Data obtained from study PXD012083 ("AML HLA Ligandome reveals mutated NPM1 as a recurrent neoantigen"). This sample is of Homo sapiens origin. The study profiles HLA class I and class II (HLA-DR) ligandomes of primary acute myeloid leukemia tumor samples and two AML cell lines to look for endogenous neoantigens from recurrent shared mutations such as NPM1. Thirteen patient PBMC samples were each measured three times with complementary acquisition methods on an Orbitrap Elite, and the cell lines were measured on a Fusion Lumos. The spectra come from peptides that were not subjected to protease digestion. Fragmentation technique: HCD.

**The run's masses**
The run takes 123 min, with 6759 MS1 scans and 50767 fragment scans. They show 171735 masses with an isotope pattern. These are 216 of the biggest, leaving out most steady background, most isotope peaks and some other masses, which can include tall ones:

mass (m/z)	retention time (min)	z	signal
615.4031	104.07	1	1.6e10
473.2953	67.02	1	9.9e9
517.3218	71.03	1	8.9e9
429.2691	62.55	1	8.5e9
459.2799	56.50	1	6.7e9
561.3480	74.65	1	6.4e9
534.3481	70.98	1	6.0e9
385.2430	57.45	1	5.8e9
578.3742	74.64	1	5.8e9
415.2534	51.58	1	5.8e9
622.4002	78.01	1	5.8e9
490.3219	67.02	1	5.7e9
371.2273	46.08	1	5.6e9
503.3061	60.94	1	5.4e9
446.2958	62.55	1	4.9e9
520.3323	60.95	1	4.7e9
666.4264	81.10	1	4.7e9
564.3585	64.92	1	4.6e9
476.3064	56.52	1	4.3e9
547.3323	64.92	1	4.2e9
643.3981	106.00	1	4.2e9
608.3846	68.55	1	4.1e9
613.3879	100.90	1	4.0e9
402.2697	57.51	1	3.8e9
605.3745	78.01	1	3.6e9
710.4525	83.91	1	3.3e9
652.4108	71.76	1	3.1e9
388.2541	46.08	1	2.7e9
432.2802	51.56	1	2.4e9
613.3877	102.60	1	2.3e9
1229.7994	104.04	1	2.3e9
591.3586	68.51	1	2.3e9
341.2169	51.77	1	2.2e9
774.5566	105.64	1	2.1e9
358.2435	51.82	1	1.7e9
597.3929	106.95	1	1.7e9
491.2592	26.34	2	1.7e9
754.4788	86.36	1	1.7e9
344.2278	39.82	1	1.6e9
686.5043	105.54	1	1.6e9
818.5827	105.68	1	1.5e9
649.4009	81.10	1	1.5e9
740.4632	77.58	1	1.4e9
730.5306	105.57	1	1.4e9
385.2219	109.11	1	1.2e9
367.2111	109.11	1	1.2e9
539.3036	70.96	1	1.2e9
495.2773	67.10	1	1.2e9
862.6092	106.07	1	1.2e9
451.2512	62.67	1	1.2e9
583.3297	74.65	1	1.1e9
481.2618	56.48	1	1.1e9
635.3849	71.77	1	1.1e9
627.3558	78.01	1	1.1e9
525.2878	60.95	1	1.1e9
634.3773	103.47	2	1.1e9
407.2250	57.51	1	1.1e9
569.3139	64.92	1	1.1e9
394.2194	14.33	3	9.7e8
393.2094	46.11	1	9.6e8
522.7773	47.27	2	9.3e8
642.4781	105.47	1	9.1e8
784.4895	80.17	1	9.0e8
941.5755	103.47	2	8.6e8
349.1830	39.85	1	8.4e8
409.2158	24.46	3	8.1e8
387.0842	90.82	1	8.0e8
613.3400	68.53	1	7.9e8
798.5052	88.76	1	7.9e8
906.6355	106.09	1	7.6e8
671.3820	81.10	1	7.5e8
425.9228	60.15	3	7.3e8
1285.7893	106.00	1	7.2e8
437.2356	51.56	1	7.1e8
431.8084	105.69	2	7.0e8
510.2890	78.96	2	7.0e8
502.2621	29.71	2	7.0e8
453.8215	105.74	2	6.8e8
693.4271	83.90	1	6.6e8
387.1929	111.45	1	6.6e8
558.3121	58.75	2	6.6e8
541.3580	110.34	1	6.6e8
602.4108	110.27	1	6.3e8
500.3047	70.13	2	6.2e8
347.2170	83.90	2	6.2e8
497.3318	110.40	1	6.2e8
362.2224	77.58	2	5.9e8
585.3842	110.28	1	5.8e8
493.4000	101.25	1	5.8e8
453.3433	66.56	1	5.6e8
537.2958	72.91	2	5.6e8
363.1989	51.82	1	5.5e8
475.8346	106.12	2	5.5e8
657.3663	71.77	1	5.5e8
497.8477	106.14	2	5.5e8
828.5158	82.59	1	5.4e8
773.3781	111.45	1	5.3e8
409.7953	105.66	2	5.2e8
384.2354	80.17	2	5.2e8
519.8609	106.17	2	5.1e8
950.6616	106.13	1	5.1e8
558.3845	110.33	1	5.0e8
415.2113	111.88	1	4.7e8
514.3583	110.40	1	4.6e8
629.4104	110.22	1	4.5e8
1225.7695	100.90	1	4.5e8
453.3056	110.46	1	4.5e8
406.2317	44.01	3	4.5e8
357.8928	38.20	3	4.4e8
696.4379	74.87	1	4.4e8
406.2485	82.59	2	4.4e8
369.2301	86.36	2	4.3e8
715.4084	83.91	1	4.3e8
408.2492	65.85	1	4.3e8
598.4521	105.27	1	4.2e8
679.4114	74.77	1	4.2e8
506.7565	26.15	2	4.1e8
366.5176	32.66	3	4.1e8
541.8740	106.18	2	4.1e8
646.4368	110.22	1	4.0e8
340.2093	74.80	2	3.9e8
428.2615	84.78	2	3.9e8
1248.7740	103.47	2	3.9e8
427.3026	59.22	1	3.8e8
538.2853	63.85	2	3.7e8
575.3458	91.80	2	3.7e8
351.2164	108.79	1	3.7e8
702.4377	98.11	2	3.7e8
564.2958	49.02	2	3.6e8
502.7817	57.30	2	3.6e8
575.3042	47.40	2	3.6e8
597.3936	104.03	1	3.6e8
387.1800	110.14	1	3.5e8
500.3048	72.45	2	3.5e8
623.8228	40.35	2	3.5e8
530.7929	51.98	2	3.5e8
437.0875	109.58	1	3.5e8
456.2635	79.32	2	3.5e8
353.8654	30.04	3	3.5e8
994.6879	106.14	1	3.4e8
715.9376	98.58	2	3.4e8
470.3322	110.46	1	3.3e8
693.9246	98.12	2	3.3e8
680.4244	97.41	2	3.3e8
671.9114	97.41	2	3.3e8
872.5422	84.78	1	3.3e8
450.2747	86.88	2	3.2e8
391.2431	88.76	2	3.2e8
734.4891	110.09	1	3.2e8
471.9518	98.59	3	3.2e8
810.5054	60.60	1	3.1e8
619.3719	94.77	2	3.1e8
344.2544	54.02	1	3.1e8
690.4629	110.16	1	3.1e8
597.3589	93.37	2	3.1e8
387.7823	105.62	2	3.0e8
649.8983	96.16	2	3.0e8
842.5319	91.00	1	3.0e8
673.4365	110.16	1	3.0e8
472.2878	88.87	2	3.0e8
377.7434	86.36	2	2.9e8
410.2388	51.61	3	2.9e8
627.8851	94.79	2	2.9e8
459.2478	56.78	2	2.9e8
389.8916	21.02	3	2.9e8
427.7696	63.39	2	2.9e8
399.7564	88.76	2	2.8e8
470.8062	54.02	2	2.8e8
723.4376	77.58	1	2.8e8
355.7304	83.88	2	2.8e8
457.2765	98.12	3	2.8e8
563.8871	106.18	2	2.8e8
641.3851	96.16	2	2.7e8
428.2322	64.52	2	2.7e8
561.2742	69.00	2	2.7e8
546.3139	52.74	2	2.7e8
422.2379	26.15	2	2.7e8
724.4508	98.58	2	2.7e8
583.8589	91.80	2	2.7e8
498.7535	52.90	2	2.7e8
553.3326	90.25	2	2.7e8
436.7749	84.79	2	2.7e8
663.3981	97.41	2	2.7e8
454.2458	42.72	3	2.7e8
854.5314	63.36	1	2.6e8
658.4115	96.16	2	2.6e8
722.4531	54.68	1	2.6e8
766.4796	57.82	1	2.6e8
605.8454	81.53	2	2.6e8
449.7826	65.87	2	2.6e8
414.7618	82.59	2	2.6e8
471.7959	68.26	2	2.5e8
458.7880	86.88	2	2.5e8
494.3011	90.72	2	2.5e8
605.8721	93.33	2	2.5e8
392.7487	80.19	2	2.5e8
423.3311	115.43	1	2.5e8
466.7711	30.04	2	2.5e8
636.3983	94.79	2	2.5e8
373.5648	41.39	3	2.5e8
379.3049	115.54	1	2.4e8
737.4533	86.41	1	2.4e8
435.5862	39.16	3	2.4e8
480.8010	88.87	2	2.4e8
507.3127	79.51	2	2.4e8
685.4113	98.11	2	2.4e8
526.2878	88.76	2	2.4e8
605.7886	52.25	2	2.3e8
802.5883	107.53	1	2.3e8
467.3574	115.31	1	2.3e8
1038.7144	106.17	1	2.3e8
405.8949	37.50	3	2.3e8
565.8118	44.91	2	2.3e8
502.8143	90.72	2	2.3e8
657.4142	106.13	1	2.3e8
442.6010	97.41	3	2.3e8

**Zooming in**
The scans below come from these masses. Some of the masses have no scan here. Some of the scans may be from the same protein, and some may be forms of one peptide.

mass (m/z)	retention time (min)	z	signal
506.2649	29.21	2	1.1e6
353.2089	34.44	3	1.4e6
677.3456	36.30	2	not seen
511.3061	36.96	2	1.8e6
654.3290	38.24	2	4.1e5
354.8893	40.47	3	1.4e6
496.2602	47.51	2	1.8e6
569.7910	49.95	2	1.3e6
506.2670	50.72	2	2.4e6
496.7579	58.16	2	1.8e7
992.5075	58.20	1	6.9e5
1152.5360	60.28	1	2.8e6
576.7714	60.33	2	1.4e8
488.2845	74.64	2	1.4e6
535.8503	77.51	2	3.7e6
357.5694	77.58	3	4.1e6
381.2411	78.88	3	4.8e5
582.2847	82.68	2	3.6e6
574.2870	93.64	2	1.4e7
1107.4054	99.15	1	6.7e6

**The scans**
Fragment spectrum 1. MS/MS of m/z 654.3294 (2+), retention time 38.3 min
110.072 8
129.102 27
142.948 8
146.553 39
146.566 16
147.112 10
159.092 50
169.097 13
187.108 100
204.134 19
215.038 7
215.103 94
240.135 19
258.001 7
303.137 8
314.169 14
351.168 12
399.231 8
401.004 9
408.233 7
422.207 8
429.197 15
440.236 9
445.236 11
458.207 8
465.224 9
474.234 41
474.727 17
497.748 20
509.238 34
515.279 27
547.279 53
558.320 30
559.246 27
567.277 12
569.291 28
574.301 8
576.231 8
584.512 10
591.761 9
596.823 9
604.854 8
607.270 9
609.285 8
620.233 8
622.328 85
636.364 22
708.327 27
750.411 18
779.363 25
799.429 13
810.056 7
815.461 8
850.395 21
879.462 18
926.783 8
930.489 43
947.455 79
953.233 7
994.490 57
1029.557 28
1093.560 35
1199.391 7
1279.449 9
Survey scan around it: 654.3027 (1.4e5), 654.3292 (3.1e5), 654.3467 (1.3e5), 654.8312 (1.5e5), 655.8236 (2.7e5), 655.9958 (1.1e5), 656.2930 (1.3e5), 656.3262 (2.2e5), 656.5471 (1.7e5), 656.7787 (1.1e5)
Top hit: DVVDEKISAM(ox)GK
Confidence in the match: very strong, 99%
Peak annotations:
187.108 a2
215.103 b2
622.328 y6
994.490 y9
547.279 y10^2
930.489 y9-64
1093.560 y10
509.238 y5
1029.557 y10-64
129.102 y1-18
515.279 y10-64^2
497.748 y9^2
204.134 y2
750.411 y7
879.462 y8
429.197 b4
314.169 b3
799.429 b7
351.168 y3
147.112 y1
440.236 y8^2
596.823 y11^2
422.207 y4
815.461 y8-64
408.233 y8-64^2

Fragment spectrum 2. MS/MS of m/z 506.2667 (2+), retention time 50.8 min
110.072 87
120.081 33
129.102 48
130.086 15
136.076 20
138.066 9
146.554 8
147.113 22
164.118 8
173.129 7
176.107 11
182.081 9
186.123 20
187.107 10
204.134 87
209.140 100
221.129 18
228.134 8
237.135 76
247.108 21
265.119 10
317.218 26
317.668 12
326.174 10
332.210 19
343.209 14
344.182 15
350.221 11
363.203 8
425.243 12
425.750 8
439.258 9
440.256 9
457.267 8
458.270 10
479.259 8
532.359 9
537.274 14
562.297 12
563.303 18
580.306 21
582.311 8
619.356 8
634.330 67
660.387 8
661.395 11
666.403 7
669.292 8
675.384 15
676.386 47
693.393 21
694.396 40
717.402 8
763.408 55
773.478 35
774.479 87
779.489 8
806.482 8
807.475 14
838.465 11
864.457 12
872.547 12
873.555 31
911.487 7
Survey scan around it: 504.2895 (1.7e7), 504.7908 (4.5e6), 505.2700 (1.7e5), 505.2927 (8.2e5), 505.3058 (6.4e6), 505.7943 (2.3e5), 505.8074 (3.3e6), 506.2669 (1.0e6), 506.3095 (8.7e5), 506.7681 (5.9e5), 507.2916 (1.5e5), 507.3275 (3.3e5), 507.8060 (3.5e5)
Top hit: FTSGYIPAR
Confidence in the match: very strong, 99%
Peak annotations:
763.408 y7
120.081 immonium F
136.076 immonium Y
221.129 a2
343.209 y3
864.457 y8
619.356 y5
Probably co-isolated: HVIETLIGK [z=2] - y1 147.113, y2 204.134, b2 237.135, y3 317.218, b3 350.221, b4 479.259, b5 580.306, b6 693.393, y7 773.478, b7 806.482, y8 872.547

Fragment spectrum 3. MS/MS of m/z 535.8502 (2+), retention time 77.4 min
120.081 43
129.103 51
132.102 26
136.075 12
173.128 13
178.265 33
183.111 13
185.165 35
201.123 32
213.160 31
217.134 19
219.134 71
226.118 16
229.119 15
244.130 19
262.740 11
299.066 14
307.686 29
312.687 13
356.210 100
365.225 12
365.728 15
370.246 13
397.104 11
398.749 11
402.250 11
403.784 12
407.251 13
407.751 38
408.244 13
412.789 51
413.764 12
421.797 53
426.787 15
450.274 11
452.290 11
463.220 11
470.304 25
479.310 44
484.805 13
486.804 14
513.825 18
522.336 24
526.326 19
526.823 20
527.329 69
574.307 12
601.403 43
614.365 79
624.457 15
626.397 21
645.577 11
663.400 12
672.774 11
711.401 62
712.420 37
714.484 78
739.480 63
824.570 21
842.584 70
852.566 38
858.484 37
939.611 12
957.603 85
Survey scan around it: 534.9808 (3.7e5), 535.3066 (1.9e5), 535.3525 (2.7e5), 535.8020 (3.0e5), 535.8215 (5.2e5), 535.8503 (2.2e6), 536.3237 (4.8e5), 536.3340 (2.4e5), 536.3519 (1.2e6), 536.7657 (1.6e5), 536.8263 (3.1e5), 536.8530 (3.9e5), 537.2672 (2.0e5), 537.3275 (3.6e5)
Top hit: LDKIRLISL
Confidence in the match: very strong, 99%
Peak annotations:
957.603 y8
714.484 y6
219.134 y2
842.584 y7
527.329 precursor-17^2
739.480 b6
421.797 y7^2
412.789 y7-18^2
479.310 y8^2
601.403 y5
852.566 b7
201.123 a2
132.102 y1
470.304 b4
824.570 y7-18
626.397 b5
244.130 internal DK
229.119 b2
426.787 b7^2
370.246 b6^2
939.611 b8
452.290 b4-18

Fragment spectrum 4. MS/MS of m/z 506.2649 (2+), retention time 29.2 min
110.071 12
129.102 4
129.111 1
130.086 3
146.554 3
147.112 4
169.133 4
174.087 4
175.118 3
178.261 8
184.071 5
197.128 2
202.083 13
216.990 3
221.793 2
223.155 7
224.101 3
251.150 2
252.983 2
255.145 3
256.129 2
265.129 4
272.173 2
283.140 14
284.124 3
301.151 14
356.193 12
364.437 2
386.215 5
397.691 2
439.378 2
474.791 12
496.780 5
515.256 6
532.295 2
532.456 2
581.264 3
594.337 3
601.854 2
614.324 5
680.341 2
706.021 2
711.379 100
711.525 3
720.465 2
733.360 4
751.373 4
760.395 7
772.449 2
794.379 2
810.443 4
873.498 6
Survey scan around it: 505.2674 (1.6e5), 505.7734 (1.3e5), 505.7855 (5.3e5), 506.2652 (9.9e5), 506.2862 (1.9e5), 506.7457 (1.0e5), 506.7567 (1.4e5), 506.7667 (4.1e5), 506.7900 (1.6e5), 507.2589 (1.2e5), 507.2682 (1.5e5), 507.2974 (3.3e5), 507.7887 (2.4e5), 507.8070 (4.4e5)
Top hit: NSVPVENPR
Confidence in the match: very strong, 99%
Peak annotations:
711.379 y6
283.140 b3-18
301.151 b3
202.083 b2
356.193 y6^2
515.256 y4
184.071 b2-18
386.215 y3
614.324 y5
169.133 internal VP-28
174.087 a2
810.443 y7
175.118 y1
255.145 y2-17
284.124 b3-17
272.173 y2
197.128 internal VP

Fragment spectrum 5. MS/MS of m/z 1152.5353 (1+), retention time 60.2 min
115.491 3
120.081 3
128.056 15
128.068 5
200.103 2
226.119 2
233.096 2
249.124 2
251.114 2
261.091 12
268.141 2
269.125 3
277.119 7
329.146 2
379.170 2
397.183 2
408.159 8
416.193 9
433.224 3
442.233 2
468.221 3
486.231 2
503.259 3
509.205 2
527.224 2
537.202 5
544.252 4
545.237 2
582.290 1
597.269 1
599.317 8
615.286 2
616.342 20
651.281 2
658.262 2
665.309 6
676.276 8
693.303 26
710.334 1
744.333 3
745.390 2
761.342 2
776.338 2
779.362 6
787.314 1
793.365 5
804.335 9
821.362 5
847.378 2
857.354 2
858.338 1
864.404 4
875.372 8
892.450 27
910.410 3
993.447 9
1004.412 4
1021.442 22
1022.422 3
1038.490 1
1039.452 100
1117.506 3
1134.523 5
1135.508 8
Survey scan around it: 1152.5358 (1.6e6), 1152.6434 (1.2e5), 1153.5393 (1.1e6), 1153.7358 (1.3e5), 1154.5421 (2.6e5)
Top hit: MEFERQAEI
Confidence in the match: very strong, 99%
Peak annotations:
892.450 y7
693.303 b5
1021.442 b8
616.342 y5
261.091 b2
993.447 a8
804.335 b6-17
408.159 b3
1135.508 precursor-17
599.317 y5-17
676.276 b5-17
875.372 b7-17
277.119 internal EF
665.309 a5
1134.523 precursor-18
537.202 b4
793.365 a6
821.362 b6
1004.412 b8-17
120.081 immonium F
233.096 a2
745.390 y6
249.124 internal EF-28
509.205 a4
329.146 internal QAE
442.233 y4-18
200.103 internal QA

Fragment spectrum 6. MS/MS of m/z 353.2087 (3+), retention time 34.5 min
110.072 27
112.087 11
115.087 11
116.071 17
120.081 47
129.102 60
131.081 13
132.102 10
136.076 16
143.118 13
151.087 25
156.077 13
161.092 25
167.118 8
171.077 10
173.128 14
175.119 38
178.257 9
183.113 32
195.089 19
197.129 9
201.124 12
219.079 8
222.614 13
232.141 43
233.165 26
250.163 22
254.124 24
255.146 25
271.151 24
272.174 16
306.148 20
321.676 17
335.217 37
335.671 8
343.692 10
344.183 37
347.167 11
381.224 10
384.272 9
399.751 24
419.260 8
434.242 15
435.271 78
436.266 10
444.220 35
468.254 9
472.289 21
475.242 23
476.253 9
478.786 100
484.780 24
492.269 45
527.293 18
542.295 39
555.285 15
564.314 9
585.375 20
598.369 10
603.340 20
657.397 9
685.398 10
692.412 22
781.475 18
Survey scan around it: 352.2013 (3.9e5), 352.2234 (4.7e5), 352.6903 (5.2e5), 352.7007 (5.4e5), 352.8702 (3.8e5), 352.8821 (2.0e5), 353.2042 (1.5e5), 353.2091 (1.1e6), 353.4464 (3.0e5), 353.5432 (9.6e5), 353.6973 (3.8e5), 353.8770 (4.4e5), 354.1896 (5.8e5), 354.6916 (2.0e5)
Top hit: TSAGRITVPR
Confidence in the match: very strong, 99%
Peak annotations:
478.786 y9^2
435.271 y8^2
175.119 y1
255.146 y2-17
161.092 a2
399.751 y7^2
472.289 y4
585.375 y5
781.475 y7-17
272.174 y2
112.087 immonium R-17
171.077 b2-18

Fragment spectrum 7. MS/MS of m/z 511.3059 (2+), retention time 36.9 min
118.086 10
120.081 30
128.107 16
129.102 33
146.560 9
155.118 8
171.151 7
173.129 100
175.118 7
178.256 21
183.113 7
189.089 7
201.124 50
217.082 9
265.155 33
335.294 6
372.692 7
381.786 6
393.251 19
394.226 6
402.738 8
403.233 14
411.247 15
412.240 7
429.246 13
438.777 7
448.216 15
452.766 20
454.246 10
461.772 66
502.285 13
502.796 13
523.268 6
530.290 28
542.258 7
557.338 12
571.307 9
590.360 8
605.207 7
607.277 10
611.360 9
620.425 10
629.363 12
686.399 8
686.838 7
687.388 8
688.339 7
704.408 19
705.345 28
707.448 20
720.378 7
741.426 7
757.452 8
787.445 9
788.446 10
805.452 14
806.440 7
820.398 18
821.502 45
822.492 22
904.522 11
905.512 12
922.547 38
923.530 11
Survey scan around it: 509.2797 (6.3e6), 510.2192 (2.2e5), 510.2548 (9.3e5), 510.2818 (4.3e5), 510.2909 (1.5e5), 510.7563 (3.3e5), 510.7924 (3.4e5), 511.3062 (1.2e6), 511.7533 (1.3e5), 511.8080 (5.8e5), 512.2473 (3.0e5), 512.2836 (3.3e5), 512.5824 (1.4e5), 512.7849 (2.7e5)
Top hit: VTNSKVKFV
Confidence in the match: very strong, 99%
Peak annotations:
173.129 a2
461.772 y8^2
201.124 b2
821.502 y7
922.547 y8
265.155 y2
120.081 immonium F
530.290 b5
452.766 b8^2
707.448 y6
393.251 y3
411.247 y7^2
502.796 precursor-17^2
429.246 internal NSKV
629.363 b6
905.512 y8-17
904.522 b8
118.086 y1
611.360 b6-18
402.738 y7-17^2
757.452 b7
183.113 b2-18

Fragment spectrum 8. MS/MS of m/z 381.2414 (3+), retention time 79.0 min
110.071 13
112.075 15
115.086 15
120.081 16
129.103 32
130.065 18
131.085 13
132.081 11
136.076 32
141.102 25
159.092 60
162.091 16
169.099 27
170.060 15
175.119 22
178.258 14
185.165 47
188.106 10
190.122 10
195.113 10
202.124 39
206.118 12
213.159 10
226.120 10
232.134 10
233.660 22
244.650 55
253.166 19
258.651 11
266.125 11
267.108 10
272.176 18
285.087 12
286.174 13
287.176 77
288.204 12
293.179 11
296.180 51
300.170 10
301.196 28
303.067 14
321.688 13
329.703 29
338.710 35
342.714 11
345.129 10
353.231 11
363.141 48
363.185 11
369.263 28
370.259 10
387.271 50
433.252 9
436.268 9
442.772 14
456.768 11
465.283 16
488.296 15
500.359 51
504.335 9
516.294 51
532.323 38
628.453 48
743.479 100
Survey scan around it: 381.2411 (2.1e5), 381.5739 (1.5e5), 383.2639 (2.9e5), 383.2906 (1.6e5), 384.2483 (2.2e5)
Top hit: VLWDKIVLR
Confidence in the match: very strong, 99%
Peak annotations:
743.479 y6
159.092 immonium W
500.359 y4
387.271 y3
628.453 y5
185.165 a2
369.263 y3-18
175.119 y1
465.283 y7^2
321.688 b5^2
288.204 y2
456.768 y7-17^2
213.159 b2

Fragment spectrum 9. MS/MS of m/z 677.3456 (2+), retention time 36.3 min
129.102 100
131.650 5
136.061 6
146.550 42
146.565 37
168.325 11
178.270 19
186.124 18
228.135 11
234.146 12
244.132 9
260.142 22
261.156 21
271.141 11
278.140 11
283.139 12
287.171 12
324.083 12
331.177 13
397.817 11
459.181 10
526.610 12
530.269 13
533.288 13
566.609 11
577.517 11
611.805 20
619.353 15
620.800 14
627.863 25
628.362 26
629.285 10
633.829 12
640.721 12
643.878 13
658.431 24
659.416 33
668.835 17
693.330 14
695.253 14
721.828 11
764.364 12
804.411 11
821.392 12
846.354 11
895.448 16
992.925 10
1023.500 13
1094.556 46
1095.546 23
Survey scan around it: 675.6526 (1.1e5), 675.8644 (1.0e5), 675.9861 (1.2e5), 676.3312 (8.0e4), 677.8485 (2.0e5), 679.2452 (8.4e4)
Top hit: MKAQAYQTGKDI
Confidence in the match: very strong, 99%
Peak annotations:
1094.556 y10
260.142 b2
611.805 b11^2
668.835 precursor-17^2
895.448 y8
693.330 b6
331.177 b3
530.269 b5
1023.500 y9
533.288 y5
287.171 internal TGK
821.392 b7

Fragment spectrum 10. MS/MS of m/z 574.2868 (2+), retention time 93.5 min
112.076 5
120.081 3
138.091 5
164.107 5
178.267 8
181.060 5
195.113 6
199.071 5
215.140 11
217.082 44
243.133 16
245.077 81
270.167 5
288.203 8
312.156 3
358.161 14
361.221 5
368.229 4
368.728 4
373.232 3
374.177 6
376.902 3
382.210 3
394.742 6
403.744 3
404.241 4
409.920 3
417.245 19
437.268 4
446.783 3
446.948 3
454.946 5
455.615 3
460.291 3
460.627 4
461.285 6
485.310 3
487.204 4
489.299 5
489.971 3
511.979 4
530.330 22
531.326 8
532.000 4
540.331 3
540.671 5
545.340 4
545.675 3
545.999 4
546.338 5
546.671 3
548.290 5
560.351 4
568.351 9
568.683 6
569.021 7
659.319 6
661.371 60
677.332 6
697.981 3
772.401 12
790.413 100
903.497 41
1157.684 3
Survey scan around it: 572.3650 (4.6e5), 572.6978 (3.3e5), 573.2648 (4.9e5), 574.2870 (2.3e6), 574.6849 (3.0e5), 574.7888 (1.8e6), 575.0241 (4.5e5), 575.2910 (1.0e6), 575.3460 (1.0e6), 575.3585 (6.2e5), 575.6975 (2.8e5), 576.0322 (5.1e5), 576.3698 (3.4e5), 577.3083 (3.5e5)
Top hit: DEIEMLERL
Confidence in the match: very strong, 99%
Peak annotations:
790.413 y6
245.077 b2
661.371 y5
217.082 a2
903.497 y7
530.330 y4
417.245 y3
243.133 internal EI
358.161 b3
772.401 y6-18
215.140 internal EI-28
288.203 y2
374.177 internal IEM
487.204 b4

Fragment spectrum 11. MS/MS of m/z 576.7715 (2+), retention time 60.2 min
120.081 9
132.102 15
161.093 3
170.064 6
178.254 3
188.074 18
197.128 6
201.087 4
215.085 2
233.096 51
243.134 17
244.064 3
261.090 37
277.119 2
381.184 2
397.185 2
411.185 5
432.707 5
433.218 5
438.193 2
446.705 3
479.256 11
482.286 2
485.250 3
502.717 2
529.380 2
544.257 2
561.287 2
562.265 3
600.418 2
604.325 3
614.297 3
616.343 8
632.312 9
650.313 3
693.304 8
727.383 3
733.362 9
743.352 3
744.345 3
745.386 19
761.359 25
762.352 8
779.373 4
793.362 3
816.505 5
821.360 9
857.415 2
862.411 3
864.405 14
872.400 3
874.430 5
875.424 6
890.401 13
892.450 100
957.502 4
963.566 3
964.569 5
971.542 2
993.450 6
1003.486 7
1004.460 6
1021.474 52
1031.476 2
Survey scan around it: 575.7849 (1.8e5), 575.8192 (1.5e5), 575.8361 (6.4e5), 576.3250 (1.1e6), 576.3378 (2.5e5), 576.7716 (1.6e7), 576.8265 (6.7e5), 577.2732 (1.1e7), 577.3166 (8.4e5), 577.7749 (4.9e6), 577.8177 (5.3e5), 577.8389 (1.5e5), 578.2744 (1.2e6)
The same neutral mass as scan 5, in a different charge state and at about the same time. Shared peaks include that scan's b2, b5, b6, y5, y6 and y7.
Top hit: MEFERQAEI
Confidence in the match: very strong, 99%
Peak annotations:
892.450 y7
233.096 a2
261.090 b2
745.386 y6
243.134 y2-18
132.102 y1
821.360 b6
120.081 immonium F
693.304 b5
616.343 y5
1003.486 y8-18
1004.460 y8-17
875.424 y7-17
411.185 b6^2
433.218 internal FER
201.087 internal AE
485.250 internal ERQA
793.362 a6
562.265 internal EFER
446.705 b7^2
438.193 b7-17^2
277.119 internal EF

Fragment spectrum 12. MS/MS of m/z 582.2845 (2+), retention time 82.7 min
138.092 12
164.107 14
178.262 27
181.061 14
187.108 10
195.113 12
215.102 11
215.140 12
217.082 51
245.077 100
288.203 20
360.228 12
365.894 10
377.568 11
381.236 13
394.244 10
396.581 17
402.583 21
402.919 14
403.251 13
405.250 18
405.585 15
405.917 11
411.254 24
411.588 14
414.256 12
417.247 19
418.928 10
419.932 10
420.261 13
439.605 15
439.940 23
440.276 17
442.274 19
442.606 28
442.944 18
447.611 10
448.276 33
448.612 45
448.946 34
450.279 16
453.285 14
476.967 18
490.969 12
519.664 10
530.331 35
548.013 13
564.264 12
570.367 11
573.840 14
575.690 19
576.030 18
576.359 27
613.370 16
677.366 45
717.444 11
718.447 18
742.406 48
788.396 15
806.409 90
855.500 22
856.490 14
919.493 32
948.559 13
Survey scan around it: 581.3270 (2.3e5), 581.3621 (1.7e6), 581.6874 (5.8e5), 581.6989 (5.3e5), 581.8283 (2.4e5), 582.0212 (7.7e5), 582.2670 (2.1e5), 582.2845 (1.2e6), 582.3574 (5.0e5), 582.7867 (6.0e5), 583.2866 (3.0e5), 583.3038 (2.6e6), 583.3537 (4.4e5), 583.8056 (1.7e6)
Relative to scan 10, the neutral mass is about 16.00 Da heavier. Recurring here: that scan's b2, y2, y3 and y4. Shifted by that mass: that scan's y5 to 677.366, y6 to 806.409, y7 to 919.493.
Top hit: DEIEM(ox)LERL
Confidence in the match: very strong, 99%
Peak annotations:
245.077 b2
806.409 y6
217.082 a2
742.406 y6-64
677.366 y5
530.331 y4
919.493 y7
855.500 y7-64
288.203 y2
417.247 y3
613.370 y5-64
788.396 y6-18

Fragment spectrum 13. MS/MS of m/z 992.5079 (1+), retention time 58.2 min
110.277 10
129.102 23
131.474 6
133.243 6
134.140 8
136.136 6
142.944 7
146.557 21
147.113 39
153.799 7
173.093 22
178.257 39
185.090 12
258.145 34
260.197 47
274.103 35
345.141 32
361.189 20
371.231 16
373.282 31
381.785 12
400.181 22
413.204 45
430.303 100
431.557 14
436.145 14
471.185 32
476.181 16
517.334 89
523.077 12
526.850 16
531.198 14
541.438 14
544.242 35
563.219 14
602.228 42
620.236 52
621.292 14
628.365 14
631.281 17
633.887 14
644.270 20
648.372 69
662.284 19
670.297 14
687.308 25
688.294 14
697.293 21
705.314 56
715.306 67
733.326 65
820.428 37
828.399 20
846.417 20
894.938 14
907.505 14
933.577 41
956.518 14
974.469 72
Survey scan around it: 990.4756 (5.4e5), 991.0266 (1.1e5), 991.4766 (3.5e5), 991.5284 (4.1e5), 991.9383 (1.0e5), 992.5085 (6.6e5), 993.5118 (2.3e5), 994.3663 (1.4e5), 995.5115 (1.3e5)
Top hit: ATGDMSGLLK
Confidence in the match: very strong, 99%
Peak annotations:
430.303 y4
517.334 y5
648.372 y6
715.306 b8-18
733.326 b8
620.236 b7
260.197 y2
602.228 b7-18
147.113 y1
820.428 y8
274.103 internal TGD
258.145 internal SGL
345.141 b4
373.282 y3
129.102 y1-18
173.093 b2
828.399 b9-18
846.417 b9
476.181 b5
371.231 internal SGLL
563.219 b6

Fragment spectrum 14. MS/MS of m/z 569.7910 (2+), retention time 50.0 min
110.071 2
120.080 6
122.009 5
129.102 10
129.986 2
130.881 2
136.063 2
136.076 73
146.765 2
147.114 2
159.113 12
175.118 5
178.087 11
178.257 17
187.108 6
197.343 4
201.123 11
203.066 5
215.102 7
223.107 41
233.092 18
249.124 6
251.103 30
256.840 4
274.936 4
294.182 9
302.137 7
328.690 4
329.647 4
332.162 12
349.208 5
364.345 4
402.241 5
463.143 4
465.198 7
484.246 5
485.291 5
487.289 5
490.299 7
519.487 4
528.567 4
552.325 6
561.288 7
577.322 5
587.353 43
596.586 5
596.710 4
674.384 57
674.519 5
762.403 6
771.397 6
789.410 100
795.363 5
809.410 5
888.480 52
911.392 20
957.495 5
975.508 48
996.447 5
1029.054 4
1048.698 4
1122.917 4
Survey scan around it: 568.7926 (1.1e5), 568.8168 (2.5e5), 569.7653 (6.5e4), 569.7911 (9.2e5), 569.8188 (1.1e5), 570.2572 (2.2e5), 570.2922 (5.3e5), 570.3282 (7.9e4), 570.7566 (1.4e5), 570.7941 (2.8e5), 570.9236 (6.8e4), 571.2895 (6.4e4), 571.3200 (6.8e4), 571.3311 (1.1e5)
Top hit: YSVDSPTLTR
Confidence in the match: very strong, 99%
Peak annotations:
789.410 y7
136.076 immonium Y
674.384 y6
888.480 y8
975.508 y9
587.353 y5
223.107 a2
251.103 b2
233.092 b2-18
332.162 b3-18
159.113 internal SV-28
294.182 y5^2
490.299 y4
302.137 internal SVD
215.102 internal VD
465.198 b4
187.108 internal SV
771.397 y7-18
175.118 y1
957.495 y9-18
203.066 internal DS
328.690 y6-18^2

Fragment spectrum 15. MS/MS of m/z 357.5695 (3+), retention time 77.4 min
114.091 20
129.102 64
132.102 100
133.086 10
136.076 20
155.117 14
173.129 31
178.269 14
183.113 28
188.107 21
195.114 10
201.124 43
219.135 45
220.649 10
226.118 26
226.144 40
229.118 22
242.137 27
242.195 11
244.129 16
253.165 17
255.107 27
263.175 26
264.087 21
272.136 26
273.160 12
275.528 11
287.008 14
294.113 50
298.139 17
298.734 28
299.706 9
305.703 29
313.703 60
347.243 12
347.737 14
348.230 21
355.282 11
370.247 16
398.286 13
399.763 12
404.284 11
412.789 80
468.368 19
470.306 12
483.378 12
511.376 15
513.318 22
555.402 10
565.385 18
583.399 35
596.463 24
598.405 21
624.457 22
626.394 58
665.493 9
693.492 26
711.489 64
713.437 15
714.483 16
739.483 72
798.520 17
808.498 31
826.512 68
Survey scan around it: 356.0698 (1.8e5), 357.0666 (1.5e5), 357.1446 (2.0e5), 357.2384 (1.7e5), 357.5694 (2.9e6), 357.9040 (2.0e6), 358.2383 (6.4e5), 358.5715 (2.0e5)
Same neutral mass as scan 3, in a different charge state and at about the same time. Shared peaks include scan 3's b2, b4, b5, b6, b6^2, y1, y2 and y6.
Top hit: LDKIRLISL
Confidence in the match: strong, 95%
Peak annotations:
132.102 y1
412.789 y7-18^2
739.483 b6
711.489 a6
313.703 b5^2
626.394 b5
219.135 y2
201.124 a2
583.399 y5-18
229.118 b2
513.318 internal DKIR
598.405 a5
114.091 y1-18
370.247 b6^2
714.483 y6
511.376 internal KIRL
398.286 internal KIR
470.306 b4

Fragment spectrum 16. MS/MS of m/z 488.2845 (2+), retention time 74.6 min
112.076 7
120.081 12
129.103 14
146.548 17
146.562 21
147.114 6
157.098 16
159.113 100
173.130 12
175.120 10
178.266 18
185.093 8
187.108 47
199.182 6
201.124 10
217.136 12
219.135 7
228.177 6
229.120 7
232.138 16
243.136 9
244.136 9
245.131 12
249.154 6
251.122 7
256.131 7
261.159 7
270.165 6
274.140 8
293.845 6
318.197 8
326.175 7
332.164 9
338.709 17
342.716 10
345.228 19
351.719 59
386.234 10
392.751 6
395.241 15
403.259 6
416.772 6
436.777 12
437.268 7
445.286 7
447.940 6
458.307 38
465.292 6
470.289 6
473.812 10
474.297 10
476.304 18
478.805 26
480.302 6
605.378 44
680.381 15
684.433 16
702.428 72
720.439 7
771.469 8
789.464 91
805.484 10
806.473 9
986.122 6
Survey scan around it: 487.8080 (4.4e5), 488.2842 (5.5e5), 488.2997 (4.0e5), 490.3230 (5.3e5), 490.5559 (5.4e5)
Top hit: SVSPFLLGR
Confidence in the match: very strong, 99%
Peak annotations:
159.113 a2
789.464 y7
702.428 y6
351.719 y6^2
187.108 b2
605.378 y5
458.307 y4
345.228 y3
157.098 internal SP-28
232.138 y2
395.241 y7^2
120.081 immonium F
245.131 internal PF
217.136 internal PF-28
386.234 y7-18^2
175.120 y1
185.093 internal SP
274.140 b3
261.159 internal FL
256.131 b3-18

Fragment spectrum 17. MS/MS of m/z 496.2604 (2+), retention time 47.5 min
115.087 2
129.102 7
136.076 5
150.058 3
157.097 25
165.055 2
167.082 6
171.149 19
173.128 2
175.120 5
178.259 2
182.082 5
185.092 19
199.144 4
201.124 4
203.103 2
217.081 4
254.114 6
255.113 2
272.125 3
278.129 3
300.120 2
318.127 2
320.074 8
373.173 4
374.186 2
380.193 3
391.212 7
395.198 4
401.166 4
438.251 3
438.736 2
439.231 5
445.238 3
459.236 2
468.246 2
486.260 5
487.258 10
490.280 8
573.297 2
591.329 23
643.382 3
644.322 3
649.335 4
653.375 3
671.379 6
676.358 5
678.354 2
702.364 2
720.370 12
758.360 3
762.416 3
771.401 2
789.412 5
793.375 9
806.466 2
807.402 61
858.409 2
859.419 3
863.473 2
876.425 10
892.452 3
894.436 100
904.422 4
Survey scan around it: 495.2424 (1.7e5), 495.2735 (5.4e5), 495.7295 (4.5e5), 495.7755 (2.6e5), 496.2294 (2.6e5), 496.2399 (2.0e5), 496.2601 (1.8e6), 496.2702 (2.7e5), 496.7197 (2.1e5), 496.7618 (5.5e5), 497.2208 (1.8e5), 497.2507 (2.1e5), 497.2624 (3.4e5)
Top hit: VVDEKISAM
Confidence in the match: strong, 90%
Peak annotations:
171.149 a2
487.258 precursor-18^2
793.375 y7
199.144 b2
892.452 y8
150.058 y1
678.354 y6

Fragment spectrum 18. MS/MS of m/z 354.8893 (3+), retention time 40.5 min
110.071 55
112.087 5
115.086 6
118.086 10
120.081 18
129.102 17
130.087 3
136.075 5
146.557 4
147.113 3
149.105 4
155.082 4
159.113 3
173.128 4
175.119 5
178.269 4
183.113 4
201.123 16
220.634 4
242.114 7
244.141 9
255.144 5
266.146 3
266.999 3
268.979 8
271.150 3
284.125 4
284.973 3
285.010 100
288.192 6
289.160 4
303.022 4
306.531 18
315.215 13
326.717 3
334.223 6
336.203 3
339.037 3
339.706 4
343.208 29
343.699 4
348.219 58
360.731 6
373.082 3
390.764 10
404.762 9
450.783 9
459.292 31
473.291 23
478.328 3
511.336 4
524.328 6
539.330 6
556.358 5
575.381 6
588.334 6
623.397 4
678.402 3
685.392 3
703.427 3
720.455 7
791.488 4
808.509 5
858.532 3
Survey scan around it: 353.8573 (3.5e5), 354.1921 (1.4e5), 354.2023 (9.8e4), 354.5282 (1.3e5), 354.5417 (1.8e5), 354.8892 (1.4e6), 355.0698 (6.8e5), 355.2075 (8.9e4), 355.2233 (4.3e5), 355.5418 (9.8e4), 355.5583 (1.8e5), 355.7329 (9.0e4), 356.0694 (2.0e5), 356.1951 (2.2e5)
Top hit: RSVPVRLHV
Confidence in the match: very strong, 99%
Peak annotations:
348.219 b6^2
110.071 immonium H
343.208 b3
473.291 b8^2
315.215 a3
118.086 y1
244.141 b2
404.762 b7^2
720.455 y6
539.330 b5
360.731 y6^2
524.328 y4
255.144 y2
112.087 immonium R-17
808.509 b7
623.397 y5
220.634 b4^2
511.336 a5
339.706 b6-17^2
791.488 b7-17
678.402 b6-17
703.427 y6-17

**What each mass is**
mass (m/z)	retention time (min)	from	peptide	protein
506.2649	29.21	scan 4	NSVPVENPR	GRIN2D
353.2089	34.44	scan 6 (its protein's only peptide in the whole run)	TSAGRITVPR	TAF9 (rests on one peptide)
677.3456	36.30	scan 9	MKAQAYQTGKDI	HSP90B1
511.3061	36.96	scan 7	VTNSKVKFV	TRAPPC2L
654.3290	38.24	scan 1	DVVDEKISAM(ox)GK	TRAPPC2L
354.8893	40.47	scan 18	RSVPVRLHV	SPCS3
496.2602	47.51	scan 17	VVDEKISAM	TRAPPC2L
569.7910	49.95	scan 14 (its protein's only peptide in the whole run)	YSVDSPTLTR	MT-CYB (rests on one peptide)
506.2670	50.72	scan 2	FTSGYIPAR	PLK1
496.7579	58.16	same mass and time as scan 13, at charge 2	ATGDMSGLLK	AAMP
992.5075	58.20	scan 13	ATGDMSGLLK	AAMP
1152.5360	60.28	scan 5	MEFERQAEI	CHMP2A
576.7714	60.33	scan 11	MEFERQAEI	CHMP2A
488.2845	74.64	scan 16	SVSPFLLGR	IPO9
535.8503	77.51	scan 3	LDKIRLISL	HSP90B1
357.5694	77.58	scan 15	LDKIRLISL	HSP90B1
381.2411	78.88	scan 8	VLWDKIVLR	SPCS3
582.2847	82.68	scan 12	DEIEM(ox)LERL	GRIN2D
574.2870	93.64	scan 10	DEIEMLERL	GRIN2D
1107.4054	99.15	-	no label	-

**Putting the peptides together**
- Scans 1, 7 and 17: 3 peptides of Trafficking protein particle complex subunit 2-like protein (TRAPPC2L, Q9UL33). These scans cover residues 37-48 and 73-81 of its 140 residues.
- Scans 3, 9 and 15: 2 peptides of Endoplasmin (HSP90B1, P14625). These scans cover residues 112-120 and 662-673 of its 803 residues.
- Scans 4, 10 and 12: 2 peptides of Glutamate receptor ionotropic, NMDA 2D (GRIN2D, O15399). These scans cover residues 643-651 and 814-822 of its 1336 residues.
- Scans 8 and 18: 2 peptides of Signal peptidase complex subunit 3 (SPCS3, P61009). These scans cover residues 35-43 and 104-112 of its 180 residues.